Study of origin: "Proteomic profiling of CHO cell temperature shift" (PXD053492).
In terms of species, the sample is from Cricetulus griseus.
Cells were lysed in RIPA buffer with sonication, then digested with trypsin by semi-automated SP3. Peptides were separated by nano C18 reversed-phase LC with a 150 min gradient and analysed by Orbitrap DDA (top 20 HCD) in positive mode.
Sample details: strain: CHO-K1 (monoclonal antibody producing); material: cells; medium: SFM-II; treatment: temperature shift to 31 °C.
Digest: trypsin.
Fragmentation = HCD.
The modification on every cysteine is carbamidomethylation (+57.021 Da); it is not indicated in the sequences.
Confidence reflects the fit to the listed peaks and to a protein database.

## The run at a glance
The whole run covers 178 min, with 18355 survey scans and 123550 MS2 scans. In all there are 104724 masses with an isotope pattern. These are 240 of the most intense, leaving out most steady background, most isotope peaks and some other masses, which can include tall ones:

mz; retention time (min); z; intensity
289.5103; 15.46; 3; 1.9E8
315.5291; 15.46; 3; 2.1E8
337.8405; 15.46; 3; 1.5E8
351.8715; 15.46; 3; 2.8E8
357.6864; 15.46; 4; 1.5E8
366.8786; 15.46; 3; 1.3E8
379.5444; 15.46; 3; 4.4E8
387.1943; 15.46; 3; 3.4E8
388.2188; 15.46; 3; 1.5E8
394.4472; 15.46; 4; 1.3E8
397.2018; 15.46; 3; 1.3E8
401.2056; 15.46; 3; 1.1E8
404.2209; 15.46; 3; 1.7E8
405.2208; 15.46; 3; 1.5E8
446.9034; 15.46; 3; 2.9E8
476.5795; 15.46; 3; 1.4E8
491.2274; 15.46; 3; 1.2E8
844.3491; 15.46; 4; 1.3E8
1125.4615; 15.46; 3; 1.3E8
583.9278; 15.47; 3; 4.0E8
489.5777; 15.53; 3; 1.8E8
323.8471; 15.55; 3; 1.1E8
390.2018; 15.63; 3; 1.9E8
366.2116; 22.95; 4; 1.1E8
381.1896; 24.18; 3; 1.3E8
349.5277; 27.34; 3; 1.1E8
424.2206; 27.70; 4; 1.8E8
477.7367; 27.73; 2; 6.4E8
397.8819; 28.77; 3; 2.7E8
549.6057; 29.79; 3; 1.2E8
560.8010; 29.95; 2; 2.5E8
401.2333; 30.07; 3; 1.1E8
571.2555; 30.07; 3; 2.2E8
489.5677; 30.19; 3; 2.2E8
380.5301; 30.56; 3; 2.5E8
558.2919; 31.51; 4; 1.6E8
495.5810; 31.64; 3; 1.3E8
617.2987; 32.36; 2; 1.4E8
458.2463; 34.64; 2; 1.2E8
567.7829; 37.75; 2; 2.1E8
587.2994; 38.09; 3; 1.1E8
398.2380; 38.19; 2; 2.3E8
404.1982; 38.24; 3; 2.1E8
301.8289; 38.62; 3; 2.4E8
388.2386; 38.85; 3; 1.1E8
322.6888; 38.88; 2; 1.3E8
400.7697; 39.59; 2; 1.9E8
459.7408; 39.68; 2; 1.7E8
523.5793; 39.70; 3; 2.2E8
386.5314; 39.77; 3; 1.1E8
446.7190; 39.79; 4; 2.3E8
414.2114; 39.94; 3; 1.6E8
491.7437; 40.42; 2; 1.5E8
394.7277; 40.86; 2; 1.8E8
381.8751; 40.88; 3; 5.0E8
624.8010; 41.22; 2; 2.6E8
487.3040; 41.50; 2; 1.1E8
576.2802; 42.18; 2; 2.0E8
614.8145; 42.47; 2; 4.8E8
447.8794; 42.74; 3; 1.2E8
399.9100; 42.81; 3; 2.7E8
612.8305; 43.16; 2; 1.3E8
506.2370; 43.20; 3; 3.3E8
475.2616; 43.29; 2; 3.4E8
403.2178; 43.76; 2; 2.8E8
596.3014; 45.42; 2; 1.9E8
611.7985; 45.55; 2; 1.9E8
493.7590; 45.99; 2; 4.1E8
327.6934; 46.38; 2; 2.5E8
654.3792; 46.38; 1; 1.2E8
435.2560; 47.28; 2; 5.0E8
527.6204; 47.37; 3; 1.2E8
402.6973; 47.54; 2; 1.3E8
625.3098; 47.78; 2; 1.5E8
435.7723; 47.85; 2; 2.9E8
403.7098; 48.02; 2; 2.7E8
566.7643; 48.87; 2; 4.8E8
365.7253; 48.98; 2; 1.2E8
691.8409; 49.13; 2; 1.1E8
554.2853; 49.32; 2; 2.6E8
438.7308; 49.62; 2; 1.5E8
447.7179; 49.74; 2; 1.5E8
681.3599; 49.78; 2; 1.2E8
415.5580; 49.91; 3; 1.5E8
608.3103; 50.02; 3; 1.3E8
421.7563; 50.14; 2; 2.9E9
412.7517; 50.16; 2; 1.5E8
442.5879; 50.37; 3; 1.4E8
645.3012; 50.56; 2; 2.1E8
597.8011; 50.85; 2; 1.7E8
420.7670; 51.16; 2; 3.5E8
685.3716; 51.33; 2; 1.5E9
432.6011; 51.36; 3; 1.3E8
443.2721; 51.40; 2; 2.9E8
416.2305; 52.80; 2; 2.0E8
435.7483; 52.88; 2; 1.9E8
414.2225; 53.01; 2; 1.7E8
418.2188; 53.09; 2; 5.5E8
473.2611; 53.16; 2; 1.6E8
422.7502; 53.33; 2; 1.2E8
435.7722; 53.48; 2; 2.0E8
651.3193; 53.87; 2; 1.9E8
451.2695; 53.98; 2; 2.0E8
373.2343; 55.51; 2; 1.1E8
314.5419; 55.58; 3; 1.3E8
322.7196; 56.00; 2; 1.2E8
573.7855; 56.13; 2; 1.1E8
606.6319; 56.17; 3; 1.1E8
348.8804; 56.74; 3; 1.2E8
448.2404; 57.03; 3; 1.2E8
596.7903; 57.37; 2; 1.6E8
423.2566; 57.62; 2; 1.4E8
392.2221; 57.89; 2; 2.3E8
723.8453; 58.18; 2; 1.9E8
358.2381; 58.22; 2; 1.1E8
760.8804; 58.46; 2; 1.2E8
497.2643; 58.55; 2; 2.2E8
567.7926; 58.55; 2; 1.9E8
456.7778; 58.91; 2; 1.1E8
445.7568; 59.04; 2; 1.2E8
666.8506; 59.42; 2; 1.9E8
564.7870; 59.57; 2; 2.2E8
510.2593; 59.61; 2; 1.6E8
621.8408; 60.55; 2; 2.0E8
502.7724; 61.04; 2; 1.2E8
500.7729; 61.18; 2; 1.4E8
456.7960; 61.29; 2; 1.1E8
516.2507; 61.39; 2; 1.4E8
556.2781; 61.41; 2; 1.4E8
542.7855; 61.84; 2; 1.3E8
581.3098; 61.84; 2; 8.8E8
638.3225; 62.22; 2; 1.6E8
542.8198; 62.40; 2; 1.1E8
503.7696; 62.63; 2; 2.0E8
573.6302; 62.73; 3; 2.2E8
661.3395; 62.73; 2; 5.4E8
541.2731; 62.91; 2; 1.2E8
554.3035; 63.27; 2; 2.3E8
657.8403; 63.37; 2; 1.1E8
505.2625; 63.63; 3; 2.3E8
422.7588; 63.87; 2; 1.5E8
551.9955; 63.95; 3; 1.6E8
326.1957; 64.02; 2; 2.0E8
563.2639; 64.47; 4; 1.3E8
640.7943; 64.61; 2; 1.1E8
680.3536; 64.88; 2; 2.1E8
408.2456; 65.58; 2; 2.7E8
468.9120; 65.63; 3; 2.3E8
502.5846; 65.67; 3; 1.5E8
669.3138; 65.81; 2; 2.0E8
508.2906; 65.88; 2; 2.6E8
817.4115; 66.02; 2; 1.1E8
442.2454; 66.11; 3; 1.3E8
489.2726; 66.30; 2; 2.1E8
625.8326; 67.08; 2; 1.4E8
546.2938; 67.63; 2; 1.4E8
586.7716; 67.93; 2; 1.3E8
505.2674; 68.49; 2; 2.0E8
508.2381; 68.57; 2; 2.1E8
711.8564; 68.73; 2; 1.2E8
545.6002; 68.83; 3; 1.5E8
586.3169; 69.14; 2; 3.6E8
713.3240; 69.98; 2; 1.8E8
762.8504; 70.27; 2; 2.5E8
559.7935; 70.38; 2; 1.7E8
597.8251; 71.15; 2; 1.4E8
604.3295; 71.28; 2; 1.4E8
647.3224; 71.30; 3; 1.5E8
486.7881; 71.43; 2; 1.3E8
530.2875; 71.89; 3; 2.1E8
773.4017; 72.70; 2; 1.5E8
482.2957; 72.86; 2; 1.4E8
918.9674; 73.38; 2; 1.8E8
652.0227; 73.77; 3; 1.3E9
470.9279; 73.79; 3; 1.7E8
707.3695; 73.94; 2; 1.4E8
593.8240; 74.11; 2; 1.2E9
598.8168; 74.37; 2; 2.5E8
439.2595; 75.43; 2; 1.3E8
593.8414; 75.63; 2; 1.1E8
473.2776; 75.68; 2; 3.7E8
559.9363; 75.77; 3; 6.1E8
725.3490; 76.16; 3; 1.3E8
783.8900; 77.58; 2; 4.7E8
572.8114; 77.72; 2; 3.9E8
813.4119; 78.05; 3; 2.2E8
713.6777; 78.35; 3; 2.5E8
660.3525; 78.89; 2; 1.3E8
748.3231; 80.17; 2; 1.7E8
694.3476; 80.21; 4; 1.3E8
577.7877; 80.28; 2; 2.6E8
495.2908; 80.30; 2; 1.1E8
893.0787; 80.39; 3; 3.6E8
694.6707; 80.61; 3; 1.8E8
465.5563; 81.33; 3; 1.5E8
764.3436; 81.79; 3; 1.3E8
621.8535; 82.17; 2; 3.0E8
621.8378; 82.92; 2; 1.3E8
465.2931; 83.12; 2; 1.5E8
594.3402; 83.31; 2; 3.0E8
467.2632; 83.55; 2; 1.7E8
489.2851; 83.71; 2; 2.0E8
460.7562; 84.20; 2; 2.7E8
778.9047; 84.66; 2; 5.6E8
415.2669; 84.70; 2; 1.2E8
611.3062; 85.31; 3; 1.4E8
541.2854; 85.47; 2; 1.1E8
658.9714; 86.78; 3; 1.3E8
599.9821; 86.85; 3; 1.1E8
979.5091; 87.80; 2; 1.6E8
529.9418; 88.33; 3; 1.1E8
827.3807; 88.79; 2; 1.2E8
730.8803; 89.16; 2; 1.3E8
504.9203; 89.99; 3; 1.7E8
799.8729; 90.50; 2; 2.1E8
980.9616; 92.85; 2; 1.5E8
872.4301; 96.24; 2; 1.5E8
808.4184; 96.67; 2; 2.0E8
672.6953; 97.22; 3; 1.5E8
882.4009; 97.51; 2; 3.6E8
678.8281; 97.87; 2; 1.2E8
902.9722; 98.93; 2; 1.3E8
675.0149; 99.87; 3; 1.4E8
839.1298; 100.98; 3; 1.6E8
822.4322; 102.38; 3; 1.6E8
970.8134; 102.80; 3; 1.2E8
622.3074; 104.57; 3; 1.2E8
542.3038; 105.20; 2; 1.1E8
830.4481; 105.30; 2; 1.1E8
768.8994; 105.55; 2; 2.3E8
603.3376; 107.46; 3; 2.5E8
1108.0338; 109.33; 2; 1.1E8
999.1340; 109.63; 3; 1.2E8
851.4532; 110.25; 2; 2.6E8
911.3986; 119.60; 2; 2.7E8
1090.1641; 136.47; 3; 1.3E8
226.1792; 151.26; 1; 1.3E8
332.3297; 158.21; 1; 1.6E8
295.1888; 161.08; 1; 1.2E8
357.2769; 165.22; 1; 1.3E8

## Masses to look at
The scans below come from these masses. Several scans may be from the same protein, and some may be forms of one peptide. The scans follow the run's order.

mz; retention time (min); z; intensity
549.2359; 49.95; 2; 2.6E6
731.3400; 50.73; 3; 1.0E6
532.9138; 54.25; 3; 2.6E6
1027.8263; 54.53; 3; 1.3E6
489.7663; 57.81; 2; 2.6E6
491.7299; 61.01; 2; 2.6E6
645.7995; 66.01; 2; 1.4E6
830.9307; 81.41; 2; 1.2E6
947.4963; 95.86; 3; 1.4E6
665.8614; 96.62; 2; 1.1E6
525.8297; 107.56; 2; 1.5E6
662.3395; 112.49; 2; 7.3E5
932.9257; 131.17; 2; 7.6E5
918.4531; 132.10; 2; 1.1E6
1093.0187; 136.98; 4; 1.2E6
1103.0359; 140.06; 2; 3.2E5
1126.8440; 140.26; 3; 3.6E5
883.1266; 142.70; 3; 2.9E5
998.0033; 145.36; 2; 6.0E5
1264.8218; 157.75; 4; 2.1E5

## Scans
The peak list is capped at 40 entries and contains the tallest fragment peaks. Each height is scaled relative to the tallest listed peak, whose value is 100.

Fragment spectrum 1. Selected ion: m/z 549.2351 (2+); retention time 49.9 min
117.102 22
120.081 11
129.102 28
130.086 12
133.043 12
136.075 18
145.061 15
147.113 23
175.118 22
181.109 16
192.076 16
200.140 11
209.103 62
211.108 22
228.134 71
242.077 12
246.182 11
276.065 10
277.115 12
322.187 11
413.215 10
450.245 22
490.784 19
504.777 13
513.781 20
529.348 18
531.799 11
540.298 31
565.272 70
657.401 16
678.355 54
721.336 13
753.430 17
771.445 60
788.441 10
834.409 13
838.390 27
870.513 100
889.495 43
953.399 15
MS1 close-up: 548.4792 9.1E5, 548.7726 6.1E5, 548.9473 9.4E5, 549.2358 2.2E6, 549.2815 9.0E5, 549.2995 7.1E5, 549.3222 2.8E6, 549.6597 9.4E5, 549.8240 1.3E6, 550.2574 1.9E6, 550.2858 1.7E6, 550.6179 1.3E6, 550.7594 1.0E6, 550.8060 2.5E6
Likeliest peptide: GSDCIDQFR
Match probability: 99%
Other candidates: n/a
Marked peaks: 120.081 = immonium F; 133.043 = immonium C(cam); 145.061 = b2; 175.118 = y1; 242.077 = b3-H2O; 322.187 = y2; 450.245 = y3; 565.272 = y4; 678.355 = y5; 838.390 = y6; 953.399 = y7
Another precursor seems to contribute: VQVNQAAVLR, charge 2, m/z 549.32; its peaks: 228.134 = b2; 529.348 = y5; 657.401 = y6; 771.445 = y7; 870.513 = y8

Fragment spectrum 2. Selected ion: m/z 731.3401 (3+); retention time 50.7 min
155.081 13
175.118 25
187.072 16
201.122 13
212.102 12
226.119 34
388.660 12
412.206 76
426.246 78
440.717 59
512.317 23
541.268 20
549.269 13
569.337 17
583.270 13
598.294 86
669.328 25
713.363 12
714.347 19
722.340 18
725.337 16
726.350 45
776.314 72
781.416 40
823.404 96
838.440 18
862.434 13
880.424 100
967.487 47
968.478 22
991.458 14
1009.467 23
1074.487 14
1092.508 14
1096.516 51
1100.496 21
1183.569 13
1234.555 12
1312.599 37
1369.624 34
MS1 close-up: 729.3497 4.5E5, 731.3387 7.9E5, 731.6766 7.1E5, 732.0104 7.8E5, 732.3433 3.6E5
Likeliest peptide: LRELGPDGEESEGPGAGDGPPR
Match probability: 99%
Other candidates: n/a
Marked peaks: 155.081 = GP internal; 175.118 = y1; 187.072 = GE internal; 212.102 = GPG internal; 226.119 = PGA internal; 412.206 = y9 2+; 426.246 = y4; 440.717 = y10 2+; 512.317 = b4; 541.268 = y5; 569.337 = b5; 583.270 = b11-H2O 2+; 598.294 = y6; 669.328 = y7; 725.337 = parent-H2O 3+; 726.350 = y8; 781.416 = b7; 823.404 = y9; 838.440 = b8; 880.424 = y10; 967.487 = b9; 991.458 = y11-H2O; 1009.467 = y11; 1096.516 = b10; 1183.569 = b11; 1312.599 = b12; 1369.624 = b13

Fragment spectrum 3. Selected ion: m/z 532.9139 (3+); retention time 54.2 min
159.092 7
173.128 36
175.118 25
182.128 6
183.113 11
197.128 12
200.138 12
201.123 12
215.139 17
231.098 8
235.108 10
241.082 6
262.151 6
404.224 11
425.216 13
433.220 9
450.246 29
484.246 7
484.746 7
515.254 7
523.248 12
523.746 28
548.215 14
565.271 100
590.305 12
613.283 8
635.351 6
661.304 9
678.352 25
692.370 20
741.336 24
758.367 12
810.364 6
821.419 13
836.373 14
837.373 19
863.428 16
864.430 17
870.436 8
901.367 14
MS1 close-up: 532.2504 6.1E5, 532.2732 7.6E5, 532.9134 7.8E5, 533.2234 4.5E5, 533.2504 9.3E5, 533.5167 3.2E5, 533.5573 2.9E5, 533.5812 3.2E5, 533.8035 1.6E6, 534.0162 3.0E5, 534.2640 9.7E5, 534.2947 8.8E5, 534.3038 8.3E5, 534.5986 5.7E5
Relative to scan 1, this peptide measures about 499.26 Da heavier. Shared peaks include that scan's y1, y3, y4 and y5.
Likeliest peptide: EEIKGSDCIDQFR
Match probability: 90%
Other candidates: n/a
Marked peaks: 175.118 = y1; 231.098 = a2; 241.082 = b2-H2O; 433.220 = y3-NH3; 450.246 = y3; 565.271 = y4; 613.283 = y10 2+; 678.352 = y5; 741.336 = b7-H2O; 901.367 = b8-H2O

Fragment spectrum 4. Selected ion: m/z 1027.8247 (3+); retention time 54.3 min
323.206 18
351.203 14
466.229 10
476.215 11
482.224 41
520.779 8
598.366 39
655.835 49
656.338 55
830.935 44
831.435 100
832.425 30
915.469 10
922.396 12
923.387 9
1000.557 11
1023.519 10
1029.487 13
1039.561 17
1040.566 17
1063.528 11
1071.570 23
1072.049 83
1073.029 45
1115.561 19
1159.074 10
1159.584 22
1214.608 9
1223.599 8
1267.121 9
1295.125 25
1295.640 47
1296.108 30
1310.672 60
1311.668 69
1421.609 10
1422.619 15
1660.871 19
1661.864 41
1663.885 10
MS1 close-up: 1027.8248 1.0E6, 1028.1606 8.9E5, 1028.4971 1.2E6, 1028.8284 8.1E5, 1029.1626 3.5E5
Likeliest peptide: YGSSVGSQSSPPATDPGPVPSSPSQEPPTKR
Match probability: 60%
Other candidates: none of these (confidence 40%)
Marked peaks: 351.203 = PGPV internal; 476.215 = b5-H2O; 482.224 = PPATD internal; 598.366 = y5; 655.835 = y12 2+; 656.338 = y12 2+ 13C; 830.935 = y16 2+; 922.396 = b10-H2O; 923.387 = b10-NH3; 1039.561 = y9; 1040.566 = y9 13C; 1310.672 = y12; 1311.668 = y12 13C; 1421.609 = b15; 1422.619 = b15 13C; 1660.871 = y16

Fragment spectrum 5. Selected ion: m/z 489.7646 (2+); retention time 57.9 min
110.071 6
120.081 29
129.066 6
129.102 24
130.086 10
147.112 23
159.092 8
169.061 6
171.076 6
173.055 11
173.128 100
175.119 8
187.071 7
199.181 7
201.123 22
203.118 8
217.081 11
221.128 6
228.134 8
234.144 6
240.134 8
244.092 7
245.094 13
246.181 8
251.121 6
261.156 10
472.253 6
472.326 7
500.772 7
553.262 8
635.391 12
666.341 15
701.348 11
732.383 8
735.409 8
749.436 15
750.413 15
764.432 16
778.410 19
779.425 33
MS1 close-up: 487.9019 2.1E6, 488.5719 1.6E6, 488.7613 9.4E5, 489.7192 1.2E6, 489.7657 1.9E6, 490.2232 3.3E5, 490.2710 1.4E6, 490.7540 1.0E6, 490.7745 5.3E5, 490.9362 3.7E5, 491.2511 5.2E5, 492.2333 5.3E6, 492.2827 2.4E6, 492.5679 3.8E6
Likeliest peptide: unknown

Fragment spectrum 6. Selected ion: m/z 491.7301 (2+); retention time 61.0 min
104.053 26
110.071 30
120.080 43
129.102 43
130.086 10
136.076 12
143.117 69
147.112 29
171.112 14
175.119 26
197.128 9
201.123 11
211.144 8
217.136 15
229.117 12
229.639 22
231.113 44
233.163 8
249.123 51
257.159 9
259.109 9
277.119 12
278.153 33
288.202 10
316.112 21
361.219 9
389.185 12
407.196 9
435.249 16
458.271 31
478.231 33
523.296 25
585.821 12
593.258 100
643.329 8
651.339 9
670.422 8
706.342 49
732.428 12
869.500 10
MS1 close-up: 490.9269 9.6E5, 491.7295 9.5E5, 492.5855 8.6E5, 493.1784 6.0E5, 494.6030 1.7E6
Likeliest peptide: EFIDAEMK
Match probability: 99%
Other candidates: n/a
Marked peaks: 104.053 = immonium M; 120.080 = immonium F; 129.102 = y1-H2O; 130.086 = y1-NH3; 147.112 = y1; 201.123 = ID-CO internal; 229.117 = ID internal; 249.123 = a2; 259.109 = b2-H2O; 277.119 = b2; 278.153 = y2; 316.112 = DAE internal; 389.185 = y3-H2O; 407.196 = y3; 478.231 = y4; 593.258 = y5; 706.342 = y6

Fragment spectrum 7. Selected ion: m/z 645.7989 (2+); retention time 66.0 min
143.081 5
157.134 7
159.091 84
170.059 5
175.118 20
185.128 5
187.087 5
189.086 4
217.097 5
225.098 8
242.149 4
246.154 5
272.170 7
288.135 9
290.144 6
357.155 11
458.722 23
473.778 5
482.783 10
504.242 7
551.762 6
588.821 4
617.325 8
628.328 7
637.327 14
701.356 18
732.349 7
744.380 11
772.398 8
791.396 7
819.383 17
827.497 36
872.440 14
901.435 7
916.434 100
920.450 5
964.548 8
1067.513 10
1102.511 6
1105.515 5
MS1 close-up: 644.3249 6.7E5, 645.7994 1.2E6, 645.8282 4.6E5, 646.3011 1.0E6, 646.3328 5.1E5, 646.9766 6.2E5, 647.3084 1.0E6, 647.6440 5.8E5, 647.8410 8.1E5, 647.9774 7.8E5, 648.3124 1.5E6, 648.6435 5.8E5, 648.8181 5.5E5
Likeliest peptide: TSWPSDIEEAR
Match probability: 99%
Other candidates: n/a
Marked peaks: 159.091 = immonium W; 175.118 = y1; 189.086 = b2; 246.154 = y2; 357.155 = b3-H2O; 458.722 = y8 2+; 504.242 = y4; 551.762 = y9 2+; 617.325 = y5; 732.349 = y6; 819.383 = y7; 916.434 = y8; 1102.511 = y9

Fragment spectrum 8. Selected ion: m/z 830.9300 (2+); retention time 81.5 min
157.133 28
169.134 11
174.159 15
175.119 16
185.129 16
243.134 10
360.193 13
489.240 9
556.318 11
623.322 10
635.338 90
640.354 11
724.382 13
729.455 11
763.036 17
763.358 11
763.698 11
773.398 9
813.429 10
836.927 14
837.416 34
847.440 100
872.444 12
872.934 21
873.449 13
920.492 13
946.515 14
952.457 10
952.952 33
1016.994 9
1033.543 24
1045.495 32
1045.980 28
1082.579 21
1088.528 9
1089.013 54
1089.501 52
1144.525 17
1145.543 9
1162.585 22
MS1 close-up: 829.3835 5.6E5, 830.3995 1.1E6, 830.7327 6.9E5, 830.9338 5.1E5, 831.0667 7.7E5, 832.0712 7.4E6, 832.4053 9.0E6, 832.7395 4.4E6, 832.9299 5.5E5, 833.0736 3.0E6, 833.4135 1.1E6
Likeliest peptide: ALSNLESVPGGYNALR
Match probability: 90%
Other candidates: n/a
Marked peaks: 157.133 = a2; 175.119 = y1; 185.129 = b2; 847.440 = y8; 946.515 = y9; 1033.543 = y10; 1162.585 = y11

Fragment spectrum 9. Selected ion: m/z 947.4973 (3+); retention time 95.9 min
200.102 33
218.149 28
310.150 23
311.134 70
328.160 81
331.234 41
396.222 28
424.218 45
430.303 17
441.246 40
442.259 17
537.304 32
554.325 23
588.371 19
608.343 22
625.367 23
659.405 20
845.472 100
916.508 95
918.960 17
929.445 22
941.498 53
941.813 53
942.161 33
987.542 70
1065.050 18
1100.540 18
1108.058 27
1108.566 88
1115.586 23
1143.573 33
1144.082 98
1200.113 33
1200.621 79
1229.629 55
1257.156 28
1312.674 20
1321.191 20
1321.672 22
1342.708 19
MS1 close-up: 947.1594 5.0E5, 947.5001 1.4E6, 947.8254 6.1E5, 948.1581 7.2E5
Likeliest peptide: QAQILASEAEKAEQINQAAGEASAVLAK picked at isotope +1
Match probability: 65%
Other candidates: QAQILASEAEKAEQ[+0.9840]INQAAGEASAVLAK (confidence 20%); none of these (confidence 15%)
Marked peaks under the best match: 200.102 = b2; 218.149 = y2; 310.150 = b3-H2O; 311.134 = b3-NH3; 328.160 = b3; 331.234 = y3; 424.218 = b4-NH3; 430.303 = y4; 441.246 = b4; 537.304 = b5-NH3; 554.325 = b5; 588.371 = y6; 608.343 = b6-NH3; 625.367 = b6; 659.405 = y7; 845.472 = y9; 916.508 = y10; 941.498 = parent-NH3 3+; 987.542 = y11; 1108.058 = y22 2+; 1108.566 = y22 2+ 13C; 1115.586 = y12; 1143.573 = y23 2+; 1144.082 = y23 2+ 13C; 1200.113 = y24 2+; 1200.621 = y24 2+ 13C; 1229.629 = y13; 1342.708 = y14

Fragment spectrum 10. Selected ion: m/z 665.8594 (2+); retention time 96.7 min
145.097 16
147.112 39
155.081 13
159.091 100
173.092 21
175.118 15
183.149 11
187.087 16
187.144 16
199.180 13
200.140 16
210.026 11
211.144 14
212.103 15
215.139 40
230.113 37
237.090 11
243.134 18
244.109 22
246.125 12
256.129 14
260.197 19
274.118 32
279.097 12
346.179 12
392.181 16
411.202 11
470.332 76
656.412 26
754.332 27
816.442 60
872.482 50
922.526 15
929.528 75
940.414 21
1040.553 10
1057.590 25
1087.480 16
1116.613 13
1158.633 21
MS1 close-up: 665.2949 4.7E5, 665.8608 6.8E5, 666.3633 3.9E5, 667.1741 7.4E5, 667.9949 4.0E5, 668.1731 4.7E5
Likeliest peptide: ATTQLCWPLLK
Match probability: 99%
Other candidates: n/a
Marked peaks: 145.097 = a2; 147.112 = y1; 155.081 = b2-H2O; 159.091 = immonium W; 173.092 = b2; 183.149 = PL-CO internal; 211.144 = PL internal; 212.103 = TQ-H2O internal; 230.113 = TQ internal; 256.129 = b3-H2O; 260.197 = y2; 470.332 = y4; 656.412 = y5; 816.442 = y6; 929.528 = y7; 1040.553 = y8-NH3; 1057.590 = y8; 1158.633 = y9

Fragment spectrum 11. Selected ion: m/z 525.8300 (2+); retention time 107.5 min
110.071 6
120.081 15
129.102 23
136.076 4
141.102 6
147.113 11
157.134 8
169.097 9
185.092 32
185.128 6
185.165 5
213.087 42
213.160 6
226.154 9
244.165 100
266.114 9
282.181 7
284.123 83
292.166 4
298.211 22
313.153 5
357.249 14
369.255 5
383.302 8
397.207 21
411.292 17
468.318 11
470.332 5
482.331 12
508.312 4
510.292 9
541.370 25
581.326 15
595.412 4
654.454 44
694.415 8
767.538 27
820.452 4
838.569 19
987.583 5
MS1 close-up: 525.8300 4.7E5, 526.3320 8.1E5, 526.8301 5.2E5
Likeliest peptide: DPALLAIIPK
Match probability: 99%
Other candidates: n/a
Marked peaks: 129.102 = y1-H2O; 141.102 = PA-CO internal; 147.113 = y1; 157.134 = AL-CO internal; 169.097 = PA internal; 185.092 = a2; 185.128 = AL internal; 213.087 = b2; 226.154 = y2-H2O; 244.165 = y2; 266.114 = b3-H2O; 282.181 = PAL internal; 284.123 = b3; 298.211 = ALL internal; 357.249 = y3; 397.207 = b4; 468.318 = y9 2+; 470.332 = y4; 510.292 = b5; 541.370 = y5; 581.326 = b6; 654.454 = y6; 694.415 = b7; 767.538 = y7; 838.569 = y8

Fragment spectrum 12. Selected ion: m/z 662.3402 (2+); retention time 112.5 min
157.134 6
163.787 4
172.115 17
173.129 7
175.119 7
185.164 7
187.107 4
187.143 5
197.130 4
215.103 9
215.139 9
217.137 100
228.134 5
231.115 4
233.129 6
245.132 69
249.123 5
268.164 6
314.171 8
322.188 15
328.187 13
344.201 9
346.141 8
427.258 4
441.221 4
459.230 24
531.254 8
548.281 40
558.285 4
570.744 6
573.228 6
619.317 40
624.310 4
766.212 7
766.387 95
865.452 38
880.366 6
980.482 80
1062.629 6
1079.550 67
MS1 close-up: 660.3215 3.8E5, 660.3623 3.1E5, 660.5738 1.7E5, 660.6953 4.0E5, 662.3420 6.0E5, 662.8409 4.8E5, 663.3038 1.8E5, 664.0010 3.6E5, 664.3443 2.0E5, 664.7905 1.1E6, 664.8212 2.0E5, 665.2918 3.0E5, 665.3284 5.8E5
Likeliest peptide: MLVDVFAPEFR
Match probability: 99%
Other candidates: n/a
Marked peaks: 175.119 = y1; 187.107 = VD-CO internal; 215.103 = VD internal; 217.137 = a2; 245.132 = b2; 314.171 = VDV internal; 322.188 = y2; 328.187 = LVD internal; 344.201 = b3; 427.258 = LVDV internal; 441.221 = b4-H2O; 459.230 = b4; 531.254 = y4-NH3; 548.281 = y4; 558.285 = b5; 619.317 = y5; 766.387 = y6; 865.452 = y7; 980.482 = y8; 1079.550 = y9

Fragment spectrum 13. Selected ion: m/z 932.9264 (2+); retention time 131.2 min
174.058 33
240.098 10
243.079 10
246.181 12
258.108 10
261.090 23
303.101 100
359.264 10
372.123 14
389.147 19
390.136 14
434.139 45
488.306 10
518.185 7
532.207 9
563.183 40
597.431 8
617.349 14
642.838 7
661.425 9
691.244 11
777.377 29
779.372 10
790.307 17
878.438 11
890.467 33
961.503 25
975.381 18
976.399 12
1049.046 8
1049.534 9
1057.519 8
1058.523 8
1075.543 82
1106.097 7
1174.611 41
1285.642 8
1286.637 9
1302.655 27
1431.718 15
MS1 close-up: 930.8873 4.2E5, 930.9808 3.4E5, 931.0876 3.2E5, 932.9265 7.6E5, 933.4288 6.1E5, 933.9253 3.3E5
Likeliest peptide: [+42.0106]-MEMEQVNALCEELVK
Match probability: 99%
Other candidates: n/a
Marked peaks: 174.058 = b1; 240.098 = EQ-H2O internal; 243.079 = EM-H2O internal; 246.181 = y2; 258.108 = EQ internal; 261.090 = EM internal; 303.101 = b2; 359.264 = y3; 389.147 = MEQ internal; 434.139 = b3; 488.306 = y4; 532.207 = LCEE internal; 563.183 = b4; 617.349 = y5; 642.838 = y11-H2O 2+; 691.244 = b5; 777.377 = y6; 790.307 = b6; 890.467 = y7; 961.503 = y8; 975.381 = b8; 1057.519 = y9-H2O; 1058.523 = y9-NH3; 1075.543 = y9; 1174.611 = y10; 1285.642 = y11-NH3; 1286.637 = y11-NH3 13C; 1302.655 = y11; 1431.718 = y12

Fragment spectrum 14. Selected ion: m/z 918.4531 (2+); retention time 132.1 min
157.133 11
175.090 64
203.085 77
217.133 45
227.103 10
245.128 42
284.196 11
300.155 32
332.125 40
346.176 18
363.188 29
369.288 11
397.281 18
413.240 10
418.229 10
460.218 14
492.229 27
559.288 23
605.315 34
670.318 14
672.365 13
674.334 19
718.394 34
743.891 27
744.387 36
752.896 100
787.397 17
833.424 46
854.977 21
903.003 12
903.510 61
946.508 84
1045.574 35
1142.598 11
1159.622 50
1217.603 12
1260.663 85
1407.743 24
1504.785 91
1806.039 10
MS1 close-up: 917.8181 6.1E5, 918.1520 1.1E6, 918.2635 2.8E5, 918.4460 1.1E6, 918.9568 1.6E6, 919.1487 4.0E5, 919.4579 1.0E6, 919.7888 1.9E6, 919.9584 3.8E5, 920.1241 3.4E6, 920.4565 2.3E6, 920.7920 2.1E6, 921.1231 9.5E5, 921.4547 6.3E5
Likeliest peptide: MAEPFTNVLDILESEK
Match probability: 99%
Other candidates: n/a
Marked peaks: 175.090 = a2; 203.085 = b2; 217.133 = PF-CO internal; 227.103 = EP internal; 245.128 = PF internal; 332.125 = b3; 346.176 = PFT internal; 363.188 = y3; 460.218 = PFTN internal; 492.229 = y4; 559.288 = PFTNV internal; 605.315 = y5; 718.394 = y6; 743.891 = y13-H2O 2+; 744.387 = y13-NH3 2+; 752.896 = y13 2+; 833.424 = y7; 946.508 = y8; 1045.574 = y9; 1142.598 = y10-NH3; 1159.622 = y10; 1260.663 = y11; 1407.743 = y12; 1504.785 = y13

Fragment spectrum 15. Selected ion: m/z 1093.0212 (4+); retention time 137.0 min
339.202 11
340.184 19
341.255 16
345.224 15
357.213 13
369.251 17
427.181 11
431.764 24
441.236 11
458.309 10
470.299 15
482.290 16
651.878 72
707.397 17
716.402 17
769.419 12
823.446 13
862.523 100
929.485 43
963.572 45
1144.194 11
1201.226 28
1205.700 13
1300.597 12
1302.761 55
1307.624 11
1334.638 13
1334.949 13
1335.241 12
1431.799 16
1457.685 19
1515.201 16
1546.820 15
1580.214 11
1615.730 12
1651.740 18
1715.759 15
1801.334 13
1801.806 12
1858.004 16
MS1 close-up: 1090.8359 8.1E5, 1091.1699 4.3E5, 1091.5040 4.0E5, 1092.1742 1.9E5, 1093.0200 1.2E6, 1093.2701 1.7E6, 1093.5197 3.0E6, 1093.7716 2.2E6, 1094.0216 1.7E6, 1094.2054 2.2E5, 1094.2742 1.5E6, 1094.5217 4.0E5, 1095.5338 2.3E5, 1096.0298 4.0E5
Likeliest peptide: ALALTGNQGIEAAMDWLMEHEDDPDVDEPLETPLGHILGR
Match probability: 90%
Other candidates: n/a
Marked peaks: 340.184 = EPL internal; 341.255 = a4; 345.224 = y3; 369.251 = b4; 427.181 = DPDV internal; 431.764 = y8 2+; 441.236 = PLET internal; 458.309 = y4; 470.299 = b5; 482.290 = y9 2+; 651.878 = y12 2+; 707.397 = y13-H2O 2+; 716.402 = y13 2+; 769.419 = b8; 823.446 = y15 2+; 862.523 = y8; 929.485 = y17 2+; 963.572 = y9; 1144.194 = y30 3+; 1205.700 = y11; 1300.597 = y35 3+; 1302.761 = y12; 1307.624 = y23 2+; 1431.799 = y13; 1546.820 = y14; 1580.214 = y27 2+; 1615.730 = y28 2+; 1715.759 = y30 2+

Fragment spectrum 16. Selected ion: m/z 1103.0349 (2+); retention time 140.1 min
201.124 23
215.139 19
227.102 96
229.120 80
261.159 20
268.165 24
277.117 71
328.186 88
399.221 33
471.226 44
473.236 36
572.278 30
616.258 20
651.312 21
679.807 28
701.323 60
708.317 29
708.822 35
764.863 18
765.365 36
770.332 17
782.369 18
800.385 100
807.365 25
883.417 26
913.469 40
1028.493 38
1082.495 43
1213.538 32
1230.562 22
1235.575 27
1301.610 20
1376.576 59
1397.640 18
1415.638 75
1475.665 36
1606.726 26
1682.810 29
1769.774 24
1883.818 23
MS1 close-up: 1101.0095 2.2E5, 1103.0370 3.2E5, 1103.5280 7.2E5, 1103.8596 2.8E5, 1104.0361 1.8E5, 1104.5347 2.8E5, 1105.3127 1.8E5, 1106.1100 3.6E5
Likeliest peptide: PMLETEVLDSDAGGLATIFEP
Match probability: 90%
Other candidates: n/a
Marked peaks: 227.102 = y2-H2O; 328.186 = VLD internal; 471.226 = b4; 572.278 = b5; 701.323 = b6; 782.369 = b7-H2O; 800.385 = b7; 913.469 = b8; 1028.493 = b9; 1230.562 = b11; 1301.610 = b12; 1397.640 = b14-H2O; 1415.638 = b14; 1682.810 = b17-H2O

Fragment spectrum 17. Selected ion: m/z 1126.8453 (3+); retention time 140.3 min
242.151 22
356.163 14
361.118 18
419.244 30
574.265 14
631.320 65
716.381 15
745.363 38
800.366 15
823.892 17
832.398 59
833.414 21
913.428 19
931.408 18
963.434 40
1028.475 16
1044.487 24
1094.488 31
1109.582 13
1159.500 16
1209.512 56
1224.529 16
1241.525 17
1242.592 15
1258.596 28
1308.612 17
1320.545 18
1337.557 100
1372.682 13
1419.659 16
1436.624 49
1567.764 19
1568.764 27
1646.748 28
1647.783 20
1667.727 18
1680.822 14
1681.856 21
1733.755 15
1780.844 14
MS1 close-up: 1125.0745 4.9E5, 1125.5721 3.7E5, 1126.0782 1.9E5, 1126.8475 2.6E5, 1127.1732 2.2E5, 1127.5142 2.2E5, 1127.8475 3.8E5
Likeliest peptide: QLMSNPEMLSQIMDNPLVQDMMSNPDLMR
Match probability: 99%
Other candidates: n/a
Marked peaks: 242.151 = b2; 356.163 = b3-NH3; 361.118 = MDN internal; 419.244 = y3; 574.265 = b5; 631.320 = y5; 745.363 = y6; 800.366 = b7; 823.892 = y14 2+; 832.398 = y7; 931.408 = b8; 963.434 = y8; 1044.487 = b9; 1094.488 = y9; 1159.500 = y20-NH3 2+; 1209.512 = y10; 1320.545 = y11-NH3; 1337.557 = y11; 1372.682 = b12; 1436.624 = y12; 1646.748 = y14

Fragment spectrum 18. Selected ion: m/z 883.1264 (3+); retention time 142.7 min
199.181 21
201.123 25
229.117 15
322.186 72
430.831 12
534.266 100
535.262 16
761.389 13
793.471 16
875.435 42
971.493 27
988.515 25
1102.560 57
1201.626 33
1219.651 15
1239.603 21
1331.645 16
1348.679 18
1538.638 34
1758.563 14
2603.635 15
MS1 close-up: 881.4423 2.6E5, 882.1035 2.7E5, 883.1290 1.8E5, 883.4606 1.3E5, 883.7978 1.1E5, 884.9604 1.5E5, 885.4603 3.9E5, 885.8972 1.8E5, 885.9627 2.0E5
Likeliest peptide: TVEDLATQLLGSAFVNLNNIPDFR
Match probability: 90%
Other candidates: n/a
Marked peaks: 201.123 = b2; 229.117 = VE internal; 322.186 = y2; 534.266 = y4; 761.389 = y6; 875.435 = y7; 971.493 = b9; 988.515 = y8; 1102.560 = y9; 1201.626 = y10; 1348.679 = y11

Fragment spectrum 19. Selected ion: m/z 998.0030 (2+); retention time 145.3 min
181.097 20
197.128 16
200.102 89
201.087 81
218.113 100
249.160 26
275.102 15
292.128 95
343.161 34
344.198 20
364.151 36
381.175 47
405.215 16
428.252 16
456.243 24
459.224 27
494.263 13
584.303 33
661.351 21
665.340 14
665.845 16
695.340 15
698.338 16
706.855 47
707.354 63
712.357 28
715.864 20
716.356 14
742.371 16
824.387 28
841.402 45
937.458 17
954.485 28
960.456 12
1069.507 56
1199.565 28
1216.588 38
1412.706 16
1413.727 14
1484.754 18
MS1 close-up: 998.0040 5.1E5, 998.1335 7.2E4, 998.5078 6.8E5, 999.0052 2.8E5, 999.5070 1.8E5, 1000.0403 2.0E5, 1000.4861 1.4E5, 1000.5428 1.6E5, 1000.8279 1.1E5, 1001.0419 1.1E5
Likeliest peptide: no peptide assigned

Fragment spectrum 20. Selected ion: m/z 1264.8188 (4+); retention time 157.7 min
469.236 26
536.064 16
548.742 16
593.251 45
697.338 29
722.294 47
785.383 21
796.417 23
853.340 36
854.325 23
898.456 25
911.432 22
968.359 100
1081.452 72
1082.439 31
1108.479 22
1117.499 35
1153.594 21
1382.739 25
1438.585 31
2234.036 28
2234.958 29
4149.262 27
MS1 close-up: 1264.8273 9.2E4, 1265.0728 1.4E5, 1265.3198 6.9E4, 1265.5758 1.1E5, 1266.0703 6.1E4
Likeliest peptide: none found

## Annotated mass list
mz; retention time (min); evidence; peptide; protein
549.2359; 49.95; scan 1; GSDCIDQFR; Mitochondrial intermembrane space import and assembly protein 40 (A0A8C2MEM5)
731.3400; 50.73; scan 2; LRELGPDGEESEGPGAGDGPPR; Nelfe
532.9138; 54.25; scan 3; EEIKGSDCIDQFR; Mitochondrial intermembrane space import and assembly protein 40 (A0A8C2MEM5)
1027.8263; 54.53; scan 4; YGSSVGSQSSPPATDPGPVPSSPSQEPPTKR (uncertain); UBX domain-containing protein 1 (A0A061IF88), if the peptide is right
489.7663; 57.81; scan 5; no label; -
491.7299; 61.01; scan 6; EFIDAEMK; NAD(P) transhydrogenase, mitochondrial (A0A8C2MVI4)
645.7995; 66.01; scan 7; TSWPSDIEEAR; Xpo5
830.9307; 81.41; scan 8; ALSNLESVPGGYNALR; Ubqln4
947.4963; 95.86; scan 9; QAQILASEAEKAEQINQAAGEASAVLAK picked at isotope +1 (uncertain); Stoml2
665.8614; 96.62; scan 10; ATTQLCWPLLK; Xpo5
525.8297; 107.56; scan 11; DPALLAIIPK; Xpo5
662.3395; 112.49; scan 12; MLVDVFAPEFR; Washc4
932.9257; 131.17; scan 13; [+42.0106]-MEMEQVNALCEELVK; Xpo5
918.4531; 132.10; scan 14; MAEPFTNVLDILESEK; Xpo5
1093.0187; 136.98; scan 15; ALALTGNQGIEAAMDWLMEHEDDPDVDEPLETPLGHILGR; UBX domain-containing protein 1 (A0A061IF88)
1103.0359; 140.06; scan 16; PMLETEVLDSDAGGLATIFEP; Xpo5
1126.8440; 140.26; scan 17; QLMSNPEMLSQIMDNPLVQDMMSNPDLMR; Ubqln4
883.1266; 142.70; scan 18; TVEDLATQLLGSAFVNLNNIPDFR; Xpo5
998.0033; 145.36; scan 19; no label; -
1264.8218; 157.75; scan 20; no label; -

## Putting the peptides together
- Scans 1 and 3: 2 peptides of Mitochondrial intermembrane space import and assembly protein 40 (LOC113834404, A0A8C2MEM5). These scans cover residues 80-92 of its 139 residues.
- Scans 7, 10, 11, 13, 14, 16 and 18: 7 peptides of Exportin-5 (Xpo5, G3HYU7). These scans cover residues 1-15, 387-396, 735-745, 795-810, 864-887, 1047-1057 and 1184-1204 of its 1204 residues.
- Scans 8 and 17: 2 peptides of Ubiquilin-4 (Ubqln4, A0A8C2ML72). These scans cover residues 184-212 and 264-279 of its 597 residues.